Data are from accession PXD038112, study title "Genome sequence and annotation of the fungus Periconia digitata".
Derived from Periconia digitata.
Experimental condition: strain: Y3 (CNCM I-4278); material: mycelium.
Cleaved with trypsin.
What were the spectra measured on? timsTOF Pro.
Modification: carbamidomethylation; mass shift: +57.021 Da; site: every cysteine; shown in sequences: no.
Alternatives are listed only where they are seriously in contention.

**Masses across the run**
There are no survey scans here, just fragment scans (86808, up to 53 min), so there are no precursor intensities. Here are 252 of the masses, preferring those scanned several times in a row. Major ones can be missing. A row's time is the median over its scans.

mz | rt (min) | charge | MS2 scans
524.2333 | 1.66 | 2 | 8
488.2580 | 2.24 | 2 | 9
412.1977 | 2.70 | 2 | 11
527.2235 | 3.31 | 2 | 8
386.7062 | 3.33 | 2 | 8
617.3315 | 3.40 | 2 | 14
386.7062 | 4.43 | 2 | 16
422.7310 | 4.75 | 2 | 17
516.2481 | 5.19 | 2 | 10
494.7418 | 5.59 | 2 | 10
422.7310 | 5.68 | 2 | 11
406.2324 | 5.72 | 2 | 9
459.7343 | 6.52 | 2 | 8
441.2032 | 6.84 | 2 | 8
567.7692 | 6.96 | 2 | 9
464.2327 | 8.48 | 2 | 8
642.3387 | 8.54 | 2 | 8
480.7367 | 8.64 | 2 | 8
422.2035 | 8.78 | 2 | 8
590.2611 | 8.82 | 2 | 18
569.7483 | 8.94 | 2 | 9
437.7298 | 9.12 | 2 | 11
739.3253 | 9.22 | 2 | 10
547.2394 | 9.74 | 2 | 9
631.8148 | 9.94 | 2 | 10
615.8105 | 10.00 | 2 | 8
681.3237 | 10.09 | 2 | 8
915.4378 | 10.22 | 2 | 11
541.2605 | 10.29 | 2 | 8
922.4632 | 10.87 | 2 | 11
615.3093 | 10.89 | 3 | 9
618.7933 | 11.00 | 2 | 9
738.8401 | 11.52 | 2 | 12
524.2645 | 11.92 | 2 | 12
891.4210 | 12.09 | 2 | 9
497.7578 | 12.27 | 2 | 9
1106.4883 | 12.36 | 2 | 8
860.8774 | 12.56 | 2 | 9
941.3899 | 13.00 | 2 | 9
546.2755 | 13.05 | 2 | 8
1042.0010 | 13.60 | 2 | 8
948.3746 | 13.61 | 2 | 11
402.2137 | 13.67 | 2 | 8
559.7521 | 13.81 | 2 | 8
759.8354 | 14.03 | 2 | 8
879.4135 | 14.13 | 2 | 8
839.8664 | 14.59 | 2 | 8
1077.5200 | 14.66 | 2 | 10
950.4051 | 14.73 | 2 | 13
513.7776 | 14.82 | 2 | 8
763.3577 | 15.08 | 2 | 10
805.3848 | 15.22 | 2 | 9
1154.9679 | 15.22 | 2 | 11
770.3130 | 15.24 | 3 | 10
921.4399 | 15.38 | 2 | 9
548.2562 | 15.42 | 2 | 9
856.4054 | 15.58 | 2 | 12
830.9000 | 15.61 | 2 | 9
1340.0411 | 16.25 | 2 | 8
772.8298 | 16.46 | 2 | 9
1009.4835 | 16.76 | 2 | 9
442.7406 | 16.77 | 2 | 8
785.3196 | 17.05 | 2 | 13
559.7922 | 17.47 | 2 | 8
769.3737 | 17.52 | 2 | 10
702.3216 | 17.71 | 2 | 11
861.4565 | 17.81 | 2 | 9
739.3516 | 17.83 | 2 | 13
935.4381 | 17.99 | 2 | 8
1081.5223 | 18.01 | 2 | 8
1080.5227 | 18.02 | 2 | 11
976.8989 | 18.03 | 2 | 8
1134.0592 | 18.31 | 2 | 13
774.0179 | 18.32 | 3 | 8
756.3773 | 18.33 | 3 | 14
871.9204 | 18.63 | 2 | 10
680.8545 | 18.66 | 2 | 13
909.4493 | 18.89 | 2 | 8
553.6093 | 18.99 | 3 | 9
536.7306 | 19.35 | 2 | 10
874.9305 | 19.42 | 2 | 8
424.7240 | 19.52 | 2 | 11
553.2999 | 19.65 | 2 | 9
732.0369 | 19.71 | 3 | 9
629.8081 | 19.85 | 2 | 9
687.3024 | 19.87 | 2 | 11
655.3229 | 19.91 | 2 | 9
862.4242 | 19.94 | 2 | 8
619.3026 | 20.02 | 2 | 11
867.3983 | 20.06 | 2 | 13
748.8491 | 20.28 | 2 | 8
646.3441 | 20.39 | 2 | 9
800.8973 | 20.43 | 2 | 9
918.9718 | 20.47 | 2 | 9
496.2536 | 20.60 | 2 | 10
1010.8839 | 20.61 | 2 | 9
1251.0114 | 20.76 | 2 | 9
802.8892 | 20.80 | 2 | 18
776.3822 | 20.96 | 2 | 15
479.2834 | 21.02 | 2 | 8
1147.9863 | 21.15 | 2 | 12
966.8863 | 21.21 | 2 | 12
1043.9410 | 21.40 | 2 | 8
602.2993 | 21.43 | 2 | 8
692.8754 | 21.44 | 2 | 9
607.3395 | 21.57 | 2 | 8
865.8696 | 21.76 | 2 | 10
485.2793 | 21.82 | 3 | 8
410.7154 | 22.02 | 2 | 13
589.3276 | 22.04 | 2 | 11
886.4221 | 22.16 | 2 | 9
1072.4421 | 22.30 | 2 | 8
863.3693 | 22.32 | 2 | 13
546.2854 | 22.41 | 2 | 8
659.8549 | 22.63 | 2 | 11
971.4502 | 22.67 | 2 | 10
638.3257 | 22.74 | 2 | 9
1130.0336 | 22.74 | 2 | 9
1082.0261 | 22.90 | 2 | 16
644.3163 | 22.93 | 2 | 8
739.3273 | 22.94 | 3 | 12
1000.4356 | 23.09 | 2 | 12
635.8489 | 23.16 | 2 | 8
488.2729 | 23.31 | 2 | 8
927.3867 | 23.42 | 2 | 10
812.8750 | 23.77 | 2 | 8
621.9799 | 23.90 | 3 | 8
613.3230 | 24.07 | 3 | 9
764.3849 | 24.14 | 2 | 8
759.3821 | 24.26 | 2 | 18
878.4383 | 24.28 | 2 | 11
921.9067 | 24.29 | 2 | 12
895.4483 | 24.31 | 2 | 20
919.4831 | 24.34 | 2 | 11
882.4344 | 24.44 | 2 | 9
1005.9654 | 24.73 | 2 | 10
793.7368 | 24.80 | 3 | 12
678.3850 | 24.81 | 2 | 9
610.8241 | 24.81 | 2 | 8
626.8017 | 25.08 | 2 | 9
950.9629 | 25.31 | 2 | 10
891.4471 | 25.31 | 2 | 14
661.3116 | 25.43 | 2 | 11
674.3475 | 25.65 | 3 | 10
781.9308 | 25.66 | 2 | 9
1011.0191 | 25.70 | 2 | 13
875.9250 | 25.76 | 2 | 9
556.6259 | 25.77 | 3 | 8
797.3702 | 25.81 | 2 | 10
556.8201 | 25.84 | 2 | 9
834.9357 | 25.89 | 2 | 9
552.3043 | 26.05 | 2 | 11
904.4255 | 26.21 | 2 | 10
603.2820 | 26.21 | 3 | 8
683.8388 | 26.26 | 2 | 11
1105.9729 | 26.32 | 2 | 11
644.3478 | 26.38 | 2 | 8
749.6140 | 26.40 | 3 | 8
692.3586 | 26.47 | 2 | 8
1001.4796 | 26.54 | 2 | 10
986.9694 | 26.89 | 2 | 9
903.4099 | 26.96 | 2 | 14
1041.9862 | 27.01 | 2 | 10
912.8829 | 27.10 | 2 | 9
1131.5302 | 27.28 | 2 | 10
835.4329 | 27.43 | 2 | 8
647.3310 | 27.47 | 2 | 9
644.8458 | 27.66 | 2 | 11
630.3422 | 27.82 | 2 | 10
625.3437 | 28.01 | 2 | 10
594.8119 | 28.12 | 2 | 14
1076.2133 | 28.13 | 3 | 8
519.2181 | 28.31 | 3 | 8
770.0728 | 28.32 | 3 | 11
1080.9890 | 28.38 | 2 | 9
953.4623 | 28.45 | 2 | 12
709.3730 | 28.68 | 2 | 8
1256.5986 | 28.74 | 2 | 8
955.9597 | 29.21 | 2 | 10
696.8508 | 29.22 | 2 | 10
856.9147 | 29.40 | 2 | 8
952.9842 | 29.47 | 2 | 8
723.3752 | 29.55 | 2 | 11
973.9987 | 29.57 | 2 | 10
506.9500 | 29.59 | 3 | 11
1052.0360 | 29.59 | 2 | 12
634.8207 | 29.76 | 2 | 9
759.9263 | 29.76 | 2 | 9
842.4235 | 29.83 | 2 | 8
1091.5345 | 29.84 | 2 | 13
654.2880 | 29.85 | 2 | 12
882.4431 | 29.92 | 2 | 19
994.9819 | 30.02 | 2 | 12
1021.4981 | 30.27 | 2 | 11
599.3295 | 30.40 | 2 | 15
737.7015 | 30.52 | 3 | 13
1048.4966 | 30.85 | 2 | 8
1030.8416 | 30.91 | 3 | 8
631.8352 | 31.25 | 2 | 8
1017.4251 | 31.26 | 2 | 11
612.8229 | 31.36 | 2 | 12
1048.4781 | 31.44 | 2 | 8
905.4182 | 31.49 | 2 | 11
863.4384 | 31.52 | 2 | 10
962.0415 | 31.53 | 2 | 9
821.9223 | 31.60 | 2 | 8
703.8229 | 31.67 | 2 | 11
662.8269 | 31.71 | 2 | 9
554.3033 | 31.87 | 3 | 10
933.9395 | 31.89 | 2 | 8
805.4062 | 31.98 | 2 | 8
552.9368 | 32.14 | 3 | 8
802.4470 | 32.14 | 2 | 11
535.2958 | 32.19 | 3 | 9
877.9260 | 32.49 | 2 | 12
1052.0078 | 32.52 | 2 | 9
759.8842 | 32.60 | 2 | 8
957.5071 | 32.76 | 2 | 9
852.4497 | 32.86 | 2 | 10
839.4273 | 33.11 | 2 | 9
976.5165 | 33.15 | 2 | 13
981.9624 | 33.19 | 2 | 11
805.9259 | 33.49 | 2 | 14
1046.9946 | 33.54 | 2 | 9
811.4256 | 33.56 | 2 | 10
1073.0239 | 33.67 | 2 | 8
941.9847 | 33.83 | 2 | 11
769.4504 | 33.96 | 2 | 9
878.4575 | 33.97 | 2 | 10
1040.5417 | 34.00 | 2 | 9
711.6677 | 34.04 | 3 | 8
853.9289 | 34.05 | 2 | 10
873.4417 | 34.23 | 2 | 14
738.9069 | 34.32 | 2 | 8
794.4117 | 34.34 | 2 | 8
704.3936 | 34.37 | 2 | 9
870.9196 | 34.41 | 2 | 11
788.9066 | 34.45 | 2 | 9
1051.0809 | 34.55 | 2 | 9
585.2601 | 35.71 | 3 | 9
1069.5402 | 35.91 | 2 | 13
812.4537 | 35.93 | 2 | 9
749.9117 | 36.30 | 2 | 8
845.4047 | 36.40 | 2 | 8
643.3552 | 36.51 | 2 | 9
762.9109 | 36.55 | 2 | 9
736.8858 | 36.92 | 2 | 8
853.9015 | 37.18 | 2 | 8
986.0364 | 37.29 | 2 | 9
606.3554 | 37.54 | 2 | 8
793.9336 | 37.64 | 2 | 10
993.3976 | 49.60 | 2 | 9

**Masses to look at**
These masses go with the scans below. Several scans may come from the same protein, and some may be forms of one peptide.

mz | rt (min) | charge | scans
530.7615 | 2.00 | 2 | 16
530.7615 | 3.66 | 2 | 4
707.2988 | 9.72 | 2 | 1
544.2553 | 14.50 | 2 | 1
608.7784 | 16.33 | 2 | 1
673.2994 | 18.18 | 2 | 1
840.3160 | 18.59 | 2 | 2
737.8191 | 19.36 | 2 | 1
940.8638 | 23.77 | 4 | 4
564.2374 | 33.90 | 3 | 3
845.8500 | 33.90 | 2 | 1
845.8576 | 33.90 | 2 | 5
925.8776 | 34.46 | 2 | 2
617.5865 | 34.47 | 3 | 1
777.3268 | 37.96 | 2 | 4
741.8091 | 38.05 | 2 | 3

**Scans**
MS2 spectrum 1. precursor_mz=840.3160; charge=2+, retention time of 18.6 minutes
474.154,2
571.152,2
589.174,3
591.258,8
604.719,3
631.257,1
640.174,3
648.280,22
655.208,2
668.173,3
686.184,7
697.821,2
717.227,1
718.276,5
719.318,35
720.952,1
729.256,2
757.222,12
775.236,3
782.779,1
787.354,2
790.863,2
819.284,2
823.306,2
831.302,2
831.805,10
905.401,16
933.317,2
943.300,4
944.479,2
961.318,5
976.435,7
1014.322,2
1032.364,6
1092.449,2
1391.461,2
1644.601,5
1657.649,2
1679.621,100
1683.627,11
Leading candidate: EDGGDDDAWAGGNMNR
Est. probability: 0.99
Protein: 18S rRNA aminocarboxypropyltransferase (TSR3, A0A9W4XPH9)
Identified fragments: b5 at 474.154; b6-H2O at 571.152; b6 at 589.174; y5 at 591.258; y6-NH3 at 631.257; y6 at 648.280; b7-H2O at 686.184; y14(2+) at 718.276; y7 at 719.318; b8-H2O at 757.222; b8 at 775.236; precursor-H2O(2+) at 831.302; precursor-NH3(2+) at 831.805; y8 at 905.401; a9 at 933.317; b9-H2O at 943.300; b9 at 961.318; y9 at 976.435; b10-H2O at 1014.322; b10 at 1032.364; b14 at 1391.461; precursor at 1679.621

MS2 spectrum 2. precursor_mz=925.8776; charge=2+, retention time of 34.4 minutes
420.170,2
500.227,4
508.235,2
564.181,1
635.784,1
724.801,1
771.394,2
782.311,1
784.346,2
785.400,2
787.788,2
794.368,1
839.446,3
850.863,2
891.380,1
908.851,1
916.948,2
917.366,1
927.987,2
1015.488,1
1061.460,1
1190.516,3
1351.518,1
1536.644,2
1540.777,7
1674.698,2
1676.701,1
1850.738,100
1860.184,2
Leading candidate: ASEDCVEEFFHLAHC
Est. probability: 0.80
Protein: Cytochrome b-c1 complex subunit 6, mitochondrial (PDIGIT_LOCUS3553, A0A9W4U6W7), if the peptide is right
Identified fragments: y4 at 500.227; y10-H2O(2+) at 635.784; y11(2+) at 724.801; y12(2+) at 782.311; y6 at 784.346; precursor-NH3(2+) at 917.366; b11 at 1351.518; precursor at 1850.738

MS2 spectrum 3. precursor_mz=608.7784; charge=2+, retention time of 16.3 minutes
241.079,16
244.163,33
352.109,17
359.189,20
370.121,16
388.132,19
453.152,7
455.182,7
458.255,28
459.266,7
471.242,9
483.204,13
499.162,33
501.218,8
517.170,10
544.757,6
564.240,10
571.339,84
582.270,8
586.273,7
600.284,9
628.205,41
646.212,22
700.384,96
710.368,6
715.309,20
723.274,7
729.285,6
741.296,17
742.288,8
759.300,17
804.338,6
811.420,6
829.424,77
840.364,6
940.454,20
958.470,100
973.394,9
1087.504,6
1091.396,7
Leading candidate: EEEEELVDPK
Est. probability: 0.99
Protein: Cytochrome b-c1 complex subunit 6, mitochondrial (PDIGIT_LOCUS3553, A0A9W4U6W7)
Identified fragments: b2-H2O at 241.079; y2 at 244.163; y3 at 359.189; b3-H2O at 370.121; b3 at 388.132; y4 at 458.255; EELV internal at 471.242; b4-H2O at 499.162; EEEL internal at 501.218; b4 at 517.170; y5 at 571.339; b5-H2O at 628.205; b5 at 646.212; y6 at 700.384; b6-H2O at 741.296; b6 at 759.300; y7-H2O at 811.420; y7 at 829.424; b7-H2O at 840.364; y8-H2O at 940.454; y8 at 958.470; b8 at 973.394; y9 at 1087.504

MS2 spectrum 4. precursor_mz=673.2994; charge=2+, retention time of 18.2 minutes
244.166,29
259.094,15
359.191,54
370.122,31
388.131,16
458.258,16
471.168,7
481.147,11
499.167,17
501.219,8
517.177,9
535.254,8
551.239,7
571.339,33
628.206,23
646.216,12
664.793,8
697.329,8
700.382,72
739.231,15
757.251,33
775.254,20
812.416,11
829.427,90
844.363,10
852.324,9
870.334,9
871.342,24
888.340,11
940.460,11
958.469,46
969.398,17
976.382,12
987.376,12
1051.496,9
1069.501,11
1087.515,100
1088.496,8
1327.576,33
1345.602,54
Against scan 3, the neutral mass is about 129.04 Da heavier. The peaks in common include that scan's y2, y3, y4, y5, y6, y7, y8 and y9. Shifted by that mass: that scan's b6 to 888.340 (b7 here).
Leading candidate: EEEEEELVDPK
Est. probability: 0.99
Protein: Cytochrome b-c1 complex subunit 6, mitochondrial (PDIGIT_LOCUS3553, A0A9W4U6W7)
Identified fragments: y2 at 244.166; b2 at 259.094; y3 at 359.191; b3-H2O at 370.122; b3 at 388.131; y4 at 458.258; b4-H2O at 499.167; EEEL internal at 501.219; b4 at 517.177; y9-H2O(2+) at 535.254; y5 at 571.339; b5-H2O at 628.206; b5 at 646.216; precursor-NH3(2+) at 664.793; y6 at 700.382; b6-H2O at 757.251; b6 at 775.254; y7-NH3 at 812.416; y7 at 829.427; b7-H2O at 870.334; b7 at 888.340; y8-H2O at 940.460; y8 at 958.469; b8-H2O at 969.398; y9-H2O at 1069.501; y9 at 1087.515; precursor at 1345.602

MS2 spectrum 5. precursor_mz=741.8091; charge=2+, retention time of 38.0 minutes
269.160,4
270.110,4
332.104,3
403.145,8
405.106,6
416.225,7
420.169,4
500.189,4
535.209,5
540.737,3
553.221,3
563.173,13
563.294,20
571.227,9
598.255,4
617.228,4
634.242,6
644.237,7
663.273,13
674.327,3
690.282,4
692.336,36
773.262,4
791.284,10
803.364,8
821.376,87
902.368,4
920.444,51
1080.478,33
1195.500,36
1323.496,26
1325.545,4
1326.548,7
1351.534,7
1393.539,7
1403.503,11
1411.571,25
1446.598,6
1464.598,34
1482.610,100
Leading candidate: ASEDCVEEFFHL
Est. probability: 0.99
Protein: Cytochrome b-c1 complex subunit 6, mitochondrial (PDIGIT_LOCUS3553, A0A9W4U6W7)
Identified fragments: y2 at 269.160; b3-H2O at 270.110; SED internal at 332.104; b4 at 403.145; EDC internal at 405.106; y3 at 416.225; y8(2+) at 540.737; b5 at 563.173; y4 at 563.294; y9(2+) at 598.255; b6-H2O at 644.237; y5-H2O at 674.327; y5 at 692.336; b7-H2O at 773.262; b7 at 791.284; y6-H2O at 803.364; y6 at 821.376; y7 at 920.444; y8 at 1080.478; y9 at 1195.500; b11 at 1351.534; y11 at 1411.571; precursor at 1482.610

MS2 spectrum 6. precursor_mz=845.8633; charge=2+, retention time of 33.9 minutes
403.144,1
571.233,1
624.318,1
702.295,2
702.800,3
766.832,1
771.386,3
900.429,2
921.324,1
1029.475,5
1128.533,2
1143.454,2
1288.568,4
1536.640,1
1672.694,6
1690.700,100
Relative to scan 5, the neutral mass is about 208.11 Da heavier. Recurring here: that scan's b4. Shifted by that mass: that scan's y3 to 624.318 (y5 here), y4 to 771.386 (y6 here), y5 to 900.429 (y7 here), y6 to 1029.475 (y8 here), y7 to 1128.533 (y9 here).
Leading candidate: ASEDCVEEFFHLAH
Est. probability: 0.99
Protein: Cytochrome b-c1 complex subunit 6, mitochondrial (PDIGIT_LOCUS3553, A0A9W4U6W7)
Identified fragments: b4 at 403.144; y5 at 624.318; y11(2+) at 702.295; y11(2+) 13C at 702.800; y12(2+) at 766.832; y6 at 771.386; y7 at 900.429; y8 at 1029.475; y9 at 1128.533; y10 at 1288.568; precursor at 1690.700

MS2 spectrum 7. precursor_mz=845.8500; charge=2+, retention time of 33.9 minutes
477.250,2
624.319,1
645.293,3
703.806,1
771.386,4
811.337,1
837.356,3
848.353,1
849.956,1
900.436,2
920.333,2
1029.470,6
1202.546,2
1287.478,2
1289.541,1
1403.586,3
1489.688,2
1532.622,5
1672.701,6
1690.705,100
Same precursor as scan 6 and at about the same time. The peaks in common include that scan's y5, y6, y7 and y8.
Leading candidate: ASEDCVEEFFHLAH
Est. probability: 0.99
Protein: Cytochrome b-c1 complex subunit 6, mitochondrial (PDIGIT_LOCUS3553, A0A9W4U6W7)
Identified fragments: y4 at 477.250; y5 at 624.319; y6 at 771.386; precursor-NH3(2+) at 837.356; y7 at 900.436; b8 at 920.333; y8 at 1029.470; y11 at 1403.586; y12 at 1532.622; precursor at 1690.705

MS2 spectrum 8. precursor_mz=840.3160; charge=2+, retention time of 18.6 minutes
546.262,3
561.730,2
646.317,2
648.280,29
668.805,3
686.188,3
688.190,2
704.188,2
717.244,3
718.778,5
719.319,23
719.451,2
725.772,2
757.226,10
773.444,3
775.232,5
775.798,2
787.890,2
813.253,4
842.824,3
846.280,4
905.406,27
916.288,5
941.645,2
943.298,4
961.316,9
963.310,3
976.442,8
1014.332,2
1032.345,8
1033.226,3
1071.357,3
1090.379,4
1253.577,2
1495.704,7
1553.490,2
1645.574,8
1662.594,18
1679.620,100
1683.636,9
Same precursor as scan 1 and at about the same time. Shared peaks include scan 1's b8, b9, b10, y6, y7, y8 and y9.
Leading candidate: EDGGDDDAWAGGNMNR
Est. probability: 0.90
Protein: 18S rRNA aminocarboxypropyltransferase (TSR3, A0A9W4XPH9)
Identified fragments: y6 at 648.280; b7-H2O at 686.188; b7 at 704.188; y7 at 719.319; b8-H2O at 757.226; b8 at 775.232; y15(2+) at 775.798; y8 at 905.406; b9-H2O at 943.298; b9 at 961.316; y9 at 976.442; b10-H2O at 1014.332; b10 at 1032.345; b11-H2O at 1071.357; precursor at 1679.620

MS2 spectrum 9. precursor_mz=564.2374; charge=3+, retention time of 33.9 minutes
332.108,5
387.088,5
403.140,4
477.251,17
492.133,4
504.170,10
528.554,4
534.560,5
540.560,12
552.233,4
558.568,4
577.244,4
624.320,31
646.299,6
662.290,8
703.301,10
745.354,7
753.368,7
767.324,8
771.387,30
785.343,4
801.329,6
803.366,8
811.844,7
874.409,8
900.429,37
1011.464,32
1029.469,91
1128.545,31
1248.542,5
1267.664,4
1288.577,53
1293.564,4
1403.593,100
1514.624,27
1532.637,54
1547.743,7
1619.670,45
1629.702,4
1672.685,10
The same neutral mass as scan 7, at another charge and at about the same time. Recurring here: that scan's y4, y5, y6, y7, y8, y11 and y12.
Leading candidate: ASEDCVEEFFHLAH
Est. probability: 0.99
Protein: Cytochrome b-c1 complex subunit 6, mitochondrial (PDIGIT_LOCUS3553, A0A9W4U6W7)
Identified fragments: SED internal at 332.108; b4 at 403.140; y4 at 477.251; SEDC internal at 492.133; EDCV internal at 504.170; y13(3+) at 540.560; precursor-NH3(3+) at 558.568; y5 at 624.320; y6 at 771.387; y13-H2O(2+) at 801.329; y7 at 900.429; y8-H2O at 1011.464; y8 at 1029.469; y9 at 1128.545; y10 at 1288.577; y11 at 1403.593; y12-H2O at 1514.624; y12 at 1532.637; y13 at 1619.670

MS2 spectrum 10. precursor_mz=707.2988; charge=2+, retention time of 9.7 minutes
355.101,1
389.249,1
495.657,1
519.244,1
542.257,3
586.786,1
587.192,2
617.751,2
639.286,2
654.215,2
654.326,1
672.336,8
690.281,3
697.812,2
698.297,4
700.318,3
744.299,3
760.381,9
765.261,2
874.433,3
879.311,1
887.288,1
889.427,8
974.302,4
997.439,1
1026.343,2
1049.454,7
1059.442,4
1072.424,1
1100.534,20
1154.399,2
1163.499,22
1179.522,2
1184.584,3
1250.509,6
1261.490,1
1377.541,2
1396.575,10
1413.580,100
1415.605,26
Leading candidate: YSNCENEEQIK
Est. probability: 0.99
Protein: 18S rRNA aminocarboxypropyltransferase (TSR3, A0A9W4XPH9)
Identified fragments: b5 at 654.215; precursor-H2O(2+) at 698.297; y6 at 760.381; y7 at 889.427; b8 at 1026.343; y8 at 1049.454; b9 at 1154.399; y9 at 1163.499

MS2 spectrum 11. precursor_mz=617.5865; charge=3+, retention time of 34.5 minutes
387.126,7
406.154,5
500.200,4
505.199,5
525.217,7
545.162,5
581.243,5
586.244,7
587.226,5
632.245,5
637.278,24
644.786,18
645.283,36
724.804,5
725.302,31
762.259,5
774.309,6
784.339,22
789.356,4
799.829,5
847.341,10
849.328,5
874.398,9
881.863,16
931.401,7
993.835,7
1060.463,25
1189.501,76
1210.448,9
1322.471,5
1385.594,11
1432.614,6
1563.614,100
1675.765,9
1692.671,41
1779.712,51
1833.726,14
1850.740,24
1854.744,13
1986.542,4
Relative to scan 6, this peptide measures about 160.03 Da heavier. Moved by the same mass: scan 6's y5 to 784.339 (y6 here), y6 to 931.401 (y7 here), y7 to 1060.463 (y8 here), y8 to 1189.501 (y9 here).
Leading candidate: ASEDCVEEFFHLAHC
Est. probability: 0.99
Protein: Cytochrome b-c1 complex subunit 6, mitochondrial (PDIGIT_LOCUS3553, A0A9W4U6W7)
Identified fragments: b5-H2O at 545.162; y9-H2O(2+) at 586.244; y5 at 637.278; y10(2+) at 644.786; y11(2+) at 724.804; y6 at 784.339; y7 at 931.401; y8 at 1060.463; y9 at 1189.501; y12 at 1563.614; y13 at 1692.671; y14 at 1779.712; precursor at 1850.740

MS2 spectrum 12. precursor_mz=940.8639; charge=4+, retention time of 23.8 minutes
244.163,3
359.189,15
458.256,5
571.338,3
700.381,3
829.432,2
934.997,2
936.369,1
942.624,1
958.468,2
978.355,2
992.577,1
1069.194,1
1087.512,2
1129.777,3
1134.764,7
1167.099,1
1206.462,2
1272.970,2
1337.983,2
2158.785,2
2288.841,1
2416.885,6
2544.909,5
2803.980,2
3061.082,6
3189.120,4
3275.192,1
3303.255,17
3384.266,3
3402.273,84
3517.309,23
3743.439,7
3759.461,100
Against scan 4, this peptide measures about 2414.84 Da heavier. The peaks in common include scan 4's y2, y3, y4, y5, y6, y7, y8 and y9. Shifted by that mass: that scan's b5 to 3061.082 (b27 here).
Leading candidate: SEEDSGEQGHKPSDDGDEEEEEEEEEEELVDPK
Est. probability: 0.90
Protein: Cytochrome b-c1 complex subunit 6, mitochondrial (PDIGIT_LOCUS3553, A0A9W4U6W7)
Identified fragments: y2 at 244.163; y3 at 359.189; y4 at 458.256; y5 at 571.338; y6 at 700.381; y7 at 829.432; b25(3+) at 934.997; precursor-H2O(4+) at 936.369; y8 at 958.468; y9 at 1087.512; b30(3+) at 1134.764; b23(2+) at 1272.970; b23 at 2544.909; b27 at 3061.082; a29 at 3275.192; b29 at 3303.255; b30-H2O at 3384.266; b30 at 3402.273; b31 at 3517.309

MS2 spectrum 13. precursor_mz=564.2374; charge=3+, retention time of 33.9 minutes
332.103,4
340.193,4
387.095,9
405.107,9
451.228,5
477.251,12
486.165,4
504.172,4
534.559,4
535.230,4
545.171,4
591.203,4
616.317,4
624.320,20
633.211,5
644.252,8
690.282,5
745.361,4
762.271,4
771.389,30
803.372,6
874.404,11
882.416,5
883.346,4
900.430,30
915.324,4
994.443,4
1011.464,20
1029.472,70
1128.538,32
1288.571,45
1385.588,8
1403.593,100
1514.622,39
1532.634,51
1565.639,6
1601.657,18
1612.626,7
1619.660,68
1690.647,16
The same precursor as scan 9 and at about the same time. Shared peaks include scan 9's y6, y7, y8, y9, y10, y11, y12 and y13.
Leading candidate: ASEDCVEEFFHLAH
Est. probability: 0.99
Protein: Cytochrome b-c1 complex subunit 6, mitochondrial (PDIGIT_LOCUS3553, A0A9W4U6W7)
Identified fragments: y3 at 340.193; EDC-H2O internal at 387.095; EDC internal at 405.107; y4 at 477.251; EDCV internal at 504.172; y5 at 624.320; y6 at 771.389; y7-H2O at 882.416; y7 at 900.430; y8-H2O at 1011.464; y8 at 1029.472; y9 at 1128.538; y10 at 1288.571; y11-H2O at 1385.588; y11 at 1403.593; y12-H2O at 1514.622; y12 at 1532.634; y13-H2O at 1601.657; y13 at 1619.660

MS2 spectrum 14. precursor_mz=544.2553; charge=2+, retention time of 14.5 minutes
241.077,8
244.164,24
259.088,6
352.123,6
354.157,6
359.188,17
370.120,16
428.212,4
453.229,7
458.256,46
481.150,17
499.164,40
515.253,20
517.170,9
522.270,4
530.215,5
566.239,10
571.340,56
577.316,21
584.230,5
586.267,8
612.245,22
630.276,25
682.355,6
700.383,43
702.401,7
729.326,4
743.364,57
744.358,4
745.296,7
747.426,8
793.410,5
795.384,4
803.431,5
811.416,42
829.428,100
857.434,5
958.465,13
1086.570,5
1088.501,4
Relative to scan 3, this peptide measures about 129.05 Da lighter. The peaks in common include scan 3's b4, y2, y3, y4, y5, y6, y7 and y8. Moved by the same mass: that scan's b3 to 259.088 (b2 here).
Leading candidate: EEEELVDPK
Est. probability: 0.99
Protein: Cytochrome b-c1 complex subunit 6, mitochondrial (PDIGIT_LOCUS3553, A0A9W4U6W7)
Identified fragments: b2-H2O at 241.077; y2 at 244.164; b2 at 259.088; y3 at 359.188; b3-H2O at 370.120; y4 at 458.256; b4-H2O at 499.164; b4 at 517.170; y5 at 571.340; b5-H2O at 612.245; y6 at 700.383; b6 at 729.326; y7-H2O at 811.416; y7 at 829.428; y8 at 958.465

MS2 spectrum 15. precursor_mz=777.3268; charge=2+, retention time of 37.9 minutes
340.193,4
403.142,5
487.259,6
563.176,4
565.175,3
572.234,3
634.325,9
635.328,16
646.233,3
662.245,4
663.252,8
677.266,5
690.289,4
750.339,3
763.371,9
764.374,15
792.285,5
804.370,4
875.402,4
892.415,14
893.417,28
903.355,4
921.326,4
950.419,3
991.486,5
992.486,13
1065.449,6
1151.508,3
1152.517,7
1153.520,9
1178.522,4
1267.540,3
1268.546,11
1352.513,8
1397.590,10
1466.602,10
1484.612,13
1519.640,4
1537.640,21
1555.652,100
Relative to scan 5, this peptide measures about 71.04 Da heavier. The peaks in common include scan 5's b4 and b5. Shifted by that mass: that scan's y2 to 340.193 (y3 here), y3 to 487.259 (y4 here), y4 to 634.325 (y5 here), y5 to 763.371 (y6 here), y6 to 892.415 (y7 here).
Leading candidate: ASEDCVEEFFHLA
Est. probability: 0.99
Protein: Cytochrome b-c1 complex subunit 6, mitochondrial (PDIGIT_LOCUS3553, A0A9W4U6W7)
Identified fragments: y3 at 340.193; b4 at 403.142; y4 at 487.259; b5 at 563.176; y5 at 634.325; b6 at 662.245; y6 at 763.371; y7 at 892.415; y8 at 991.486; y9 at 1151.508

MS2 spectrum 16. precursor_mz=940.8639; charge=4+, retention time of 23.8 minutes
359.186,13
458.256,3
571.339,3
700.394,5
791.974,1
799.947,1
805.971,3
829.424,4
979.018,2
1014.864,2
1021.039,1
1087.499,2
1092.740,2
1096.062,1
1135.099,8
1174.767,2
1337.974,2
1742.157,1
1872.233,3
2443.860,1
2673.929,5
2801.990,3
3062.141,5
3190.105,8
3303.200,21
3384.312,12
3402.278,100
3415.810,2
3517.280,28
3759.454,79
Same precursor as scan 12 and at about the same time. The peaks in common include that scan's b30, b31, y3, y4, y5, y6, y7 and y9.
Leading candidate: SEEDSGEQGHKPSDDGDEEEEEEEEEEELVDPK
Est. probability: 0.90
Protein: Cytochrome b-c1 complex subunit 6, mitochondrial (PDIGIT_LOCUS3553, A0A9W4U6W7)
Identified fragments: y3 at 359.186; y4 at 458.256; y5 at 571.339; y6 at 700.394; b22(3+) at 805.971; y7 at 829.424; b19(2+) at 1014.864; b27(3+) at 1021.039; y9 at 1087.499; b24 at 2673.929; b28 at 3190.105; b29 at 3303.200; b30-H2O at 3384.312; b30 at 3402.278; b31 at 3517.280

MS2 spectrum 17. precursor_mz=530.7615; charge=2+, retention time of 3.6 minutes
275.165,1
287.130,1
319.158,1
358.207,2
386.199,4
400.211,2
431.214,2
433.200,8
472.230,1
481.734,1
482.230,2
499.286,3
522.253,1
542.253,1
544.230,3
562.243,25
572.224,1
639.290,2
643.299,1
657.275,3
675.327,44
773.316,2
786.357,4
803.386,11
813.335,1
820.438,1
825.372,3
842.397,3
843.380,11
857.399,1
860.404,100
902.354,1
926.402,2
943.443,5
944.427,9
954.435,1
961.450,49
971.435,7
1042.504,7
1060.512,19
Leading candidate: VTGQIENDGK
Est. probability: 0.99
Protein: Cytochrome b-c1 complex subunit 6, mitochondrial (PDIGIT_LOCUS3553, A0A9W4U6W7)
Identified fragments: y3 at 319.158; a4 at 358.207; b4 at 386.199; y4 at 433.200; y9-H2O(2+) at 472.230; b5 at 499.286; precursor-NH3(2+) at 522.253; y5-H2O at 544.230; y5 at 562.243; y6 at 675.327; y7-NH3 at 786.357; y7 at 803.386; y8-H2O at 842.397; y8-NH3 at 843.380; b8 at 857.399; y8 at 860.404; y9-H2O at 943.443; y9-NH3 at 944.427; y9 at 961.450; precursor at 1060.512

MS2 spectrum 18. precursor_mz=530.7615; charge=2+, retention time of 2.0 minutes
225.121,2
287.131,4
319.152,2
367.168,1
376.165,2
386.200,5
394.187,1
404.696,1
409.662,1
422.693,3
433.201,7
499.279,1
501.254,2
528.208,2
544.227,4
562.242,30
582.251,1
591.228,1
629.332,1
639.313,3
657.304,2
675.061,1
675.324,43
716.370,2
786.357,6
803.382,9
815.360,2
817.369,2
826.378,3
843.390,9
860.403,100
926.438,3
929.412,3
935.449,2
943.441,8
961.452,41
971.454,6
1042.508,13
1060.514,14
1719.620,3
Same precursor as scan 17, but 2 min earlier. Recurring here: scan 17's b4, b5, y4, y5, y6, y7, y8 and y9.
Leading candidate: VTGQIENDGK
Est. probability: 0.99
Protein: Cytochrome b-c1 complex subunit 6, mitochondrial (PDIGIT_LOCUS3553, A0A9W4U6W7)
Identified fragments: TGQ internal at 287.131; b4 at 386.200; y4 at 433.201; b5 at 499.279; y5-H2O at 544.227; y5 at 562.242; y6 at 675.324; y7-NH3 at 786.357; y7 at 803.382; y8 at 860.403; y9-H2O at 943.441; y9 at 961.452; precursor at 1060.514

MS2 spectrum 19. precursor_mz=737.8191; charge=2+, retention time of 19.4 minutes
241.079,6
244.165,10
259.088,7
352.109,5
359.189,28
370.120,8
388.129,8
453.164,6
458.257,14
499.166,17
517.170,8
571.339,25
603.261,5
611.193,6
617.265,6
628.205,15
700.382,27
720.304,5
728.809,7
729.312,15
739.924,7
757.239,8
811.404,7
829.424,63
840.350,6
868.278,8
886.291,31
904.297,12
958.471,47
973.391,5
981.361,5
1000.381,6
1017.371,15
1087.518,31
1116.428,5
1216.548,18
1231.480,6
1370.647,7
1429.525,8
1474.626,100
Against scan 4, the neutral mass is about 129.04 Da heavier. The peaks in common include scan 4's y2, y3, y4, y5, y6, y7, y8 and y9. Moved by the same mass: that scan's b6 to 904.297 (b7 here), b7 to 1017.371 (b8 here).
Leading candidate: EEEEEEELVDPK
Est. probability: 0.99
Protein: Cytochrome b-c1 complex subunit 6, mitochondrial (PDIGIT_LOCUS3553, A0A9W4U6W7)
Identified fragments: b2-H2O at 241.079; y2 at 244.165; b2 at 259.088; y3 at 359.189; b3-H2O at 370.120; b3 at 388.129; y4 at 458.257; b4-H2O at 499.166; b4 at 517.170; y5 at 571.339; b5-H2O at 628.205; y6 at 700.382; precursor-H2O(2+) at 728.809; precursor-NH3(2+) at 729.312; b6-H2O at 757.239; y7-H2O at 811.404; y7 at 829.424; b7-H2O at 886.291; b7 at 904.297; y8 at 958.471; b8 at 1017.371; y9 at 1087.518; b9 at 1116.428; y10 at 1216.548; b10 at 1231.480; precursor at 1474.626

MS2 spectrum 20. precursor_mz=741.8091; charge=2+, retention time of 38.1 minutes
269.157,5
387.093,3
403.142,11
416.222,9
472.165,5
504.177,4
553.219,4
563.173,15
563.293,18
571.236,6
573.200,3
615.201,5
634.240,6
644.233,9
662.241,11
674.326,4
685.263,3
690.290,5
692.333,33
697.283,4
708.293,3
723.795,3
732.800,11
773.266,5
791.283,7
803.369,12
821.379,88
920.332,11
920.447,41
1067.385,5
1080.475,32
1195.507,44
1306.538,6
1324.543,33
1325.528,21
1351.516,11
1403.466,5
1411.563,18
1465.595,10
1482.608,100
The same precursor as scan 5 and at about the same time. Shared peaks include scan 5's y3, y4, y5, y6, y7, y8, y9 and y11.
Leading candidate: ASEDCVEEFFHL
Est. probability: 0.99
Protein: Cytochrome b-c1 complex subunit 6, mitochondrial (PDIGIT_LOCUS3553, A0A9W4U6W7)
Identified fragments: y2 at 269.157; b4 at 403.142; y3 at 416.222; b5 at 563.173; y4 at 563.293; b6-H2O at 644.233; b6 at 662.241; y5-H2O at 674.326; y5 at 692.333; y11-H2O(2+) at 697.283; precursor-H2O(2+) at 732.800; b7-H2O at 773.266; b7 at 791.283; y6-H2O at 803.369; y6 at 821.379; b8 at 920.332; y7 at 920.447; b9 at 1067.385; y8 at 1080.475; y9 at 1195.507; y10-H2O at 1306.538; y10 at 1324.543; b11 at 1351.516; y11 at 1411.563; precursor at 1482.608

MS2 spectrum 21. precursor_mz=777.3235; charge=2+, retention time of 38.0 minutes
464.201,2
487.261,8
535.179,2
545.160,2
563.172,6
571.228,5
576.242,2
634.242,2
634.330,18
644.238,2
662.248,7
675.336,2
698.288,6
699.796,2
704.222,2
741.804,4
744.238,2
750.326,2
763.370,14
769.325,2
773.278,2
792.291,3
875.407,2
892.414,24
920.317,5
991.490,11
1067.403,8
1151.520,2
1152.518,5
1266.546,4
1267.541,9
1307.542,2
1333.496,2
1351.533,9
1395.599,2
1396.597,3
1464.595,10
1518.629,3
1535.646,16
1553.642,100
Same precursor as scan 15 and at about the same time. Shared peaks include scan 15's b5, b6, y4, y5, y6, y7, y8 and y9.
Leading candidate: ASEDCVEEFFHLA
Est. probability: 0.99
Protein: Cytochrome b-c1 complex subunit 6, mitochondrial (PDIGIT_LOCUS3553, A0A9W4U6W7)
Identified fragments: y4 at 487.261; a5 at 535.179; b5-H2O at 545.160; b5 at 563.172; a6 at 634.242; y5 at 634.330; b6-H2O at 644.238; b6 at 662.248; y11(2+) at 698.288; y12(2+) at 741.804; y6 at 763.370; b7-H2O at 773.278; y7 at 892.414; b8 at 920.317; y8 at 991.490; b9 at 1067.403; y9 at 1151.520; y10 at 1266.546; b11-H2O at 1333.496; b11 at 1351.533; y11 at 1395.599; y11 13C at 1396.597; b12 at 1464.595; precursor at 1553.642

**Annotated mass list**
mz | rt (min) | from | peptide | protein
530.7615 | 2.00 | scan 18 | VTGQIENDGK | Cytochrome b-c1 complex subunit 6, mitochondrial (A0A9W4U6W7)
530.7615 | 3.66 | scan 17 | VTGQIENDGK | Cytochrome b-c1 complex subunit 6, mitochondrial (A0A9W4U6W7)
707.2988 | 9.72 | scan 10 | YSNCENEEQIK | TSR3
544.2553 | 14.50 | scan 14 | EEEELVDPK | Cytochrome b-c1 complex subunit 6, mitochondrial (A0A9W4U6W7)
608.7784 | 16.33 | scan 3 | EEEEELVDPK | Cytochrome b-c1 complex subunit 6, mitochondrial (A0A9W4U6W7)
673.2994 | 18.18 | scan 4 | EEEEEELVDPK | Cytochrome b-c1 complex subunit 6, mitochondrial (A0A9W4U6W7)
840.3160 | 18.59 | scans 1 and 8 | EDGGDDDAWAGGNMNR | TSR3
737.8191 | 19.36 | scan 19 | EEEEEEELVDPK | Cytochrome b-c1 complex subunit 6, mitochondrial (A0A9W4U6W7)
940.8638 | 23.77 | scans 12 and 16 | SEEDSGEQGHKPSDDGDEEEEEEEEEEELVDPK | Cytochrome b-c1 complex subunit 6, mitochondrial (A0A9W4U6W7)
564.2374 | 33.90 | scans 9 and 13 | ASEDCVEEFFHLAH | Cytochrome b-c1 complex subunit 6, mitochondrial (A0A9W4U6W7)
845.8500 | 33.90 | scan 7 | ASEDCVEEFFHLAH | Cytochrome b-c1 complex subunit 6, mitochondrial (A0A9W4U6W7)
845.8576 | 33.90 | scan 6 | ASEDCVEEFFHLAH | Cytochrome b-c1 complex subunit 6, mitochondrial (A0A9W4U6W7)
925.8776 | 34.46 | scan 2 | ASEDCVEEFFHLAHC (uncertain) | Cytochrome b-c1 complex subunit 6, mitochondrial (A0A9W4U6W7), if the peptide is right
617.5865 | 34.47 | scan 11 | ASEDCVEEFFHLAHC | Cytochrome b-c1 complex subunit 6, mitochondrial (A0A9W4U6W7)
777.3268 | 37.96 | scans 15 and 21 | ASEDCVEEFFHLA | Cytochrome b-c1 complex subunit 6, mitochondrial (A0A9W4U6W7)
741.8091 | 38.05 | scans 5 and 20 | ASEDCVEEFFHL | Cytochrome b-c1 complex subunit 6, mitochondrial (A0A9W4U6W7)

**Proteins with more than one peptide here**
- Scans 1, 8 and 10: 2 peptides of 18S rRNA aminocarboxypropyltransferase (TSR3, A0A9W4XPH9). These scans cover residues 192-202 and 224-239 of its 412 residues.
- Scans 3, 4, 5, 6, 7, 9, 11, 12, 13, 14, 15, 16, 17, 18, 19, 20 and 21: 10 peptides of Cytochrome b-c1 complex subunit 6, mitochondrial (PDIGIT_LOCUS3553, A0A9W4U6W7). These scans cover residues 55-87 and 114-138 of its 152 residues. Scan 2 may belong here too.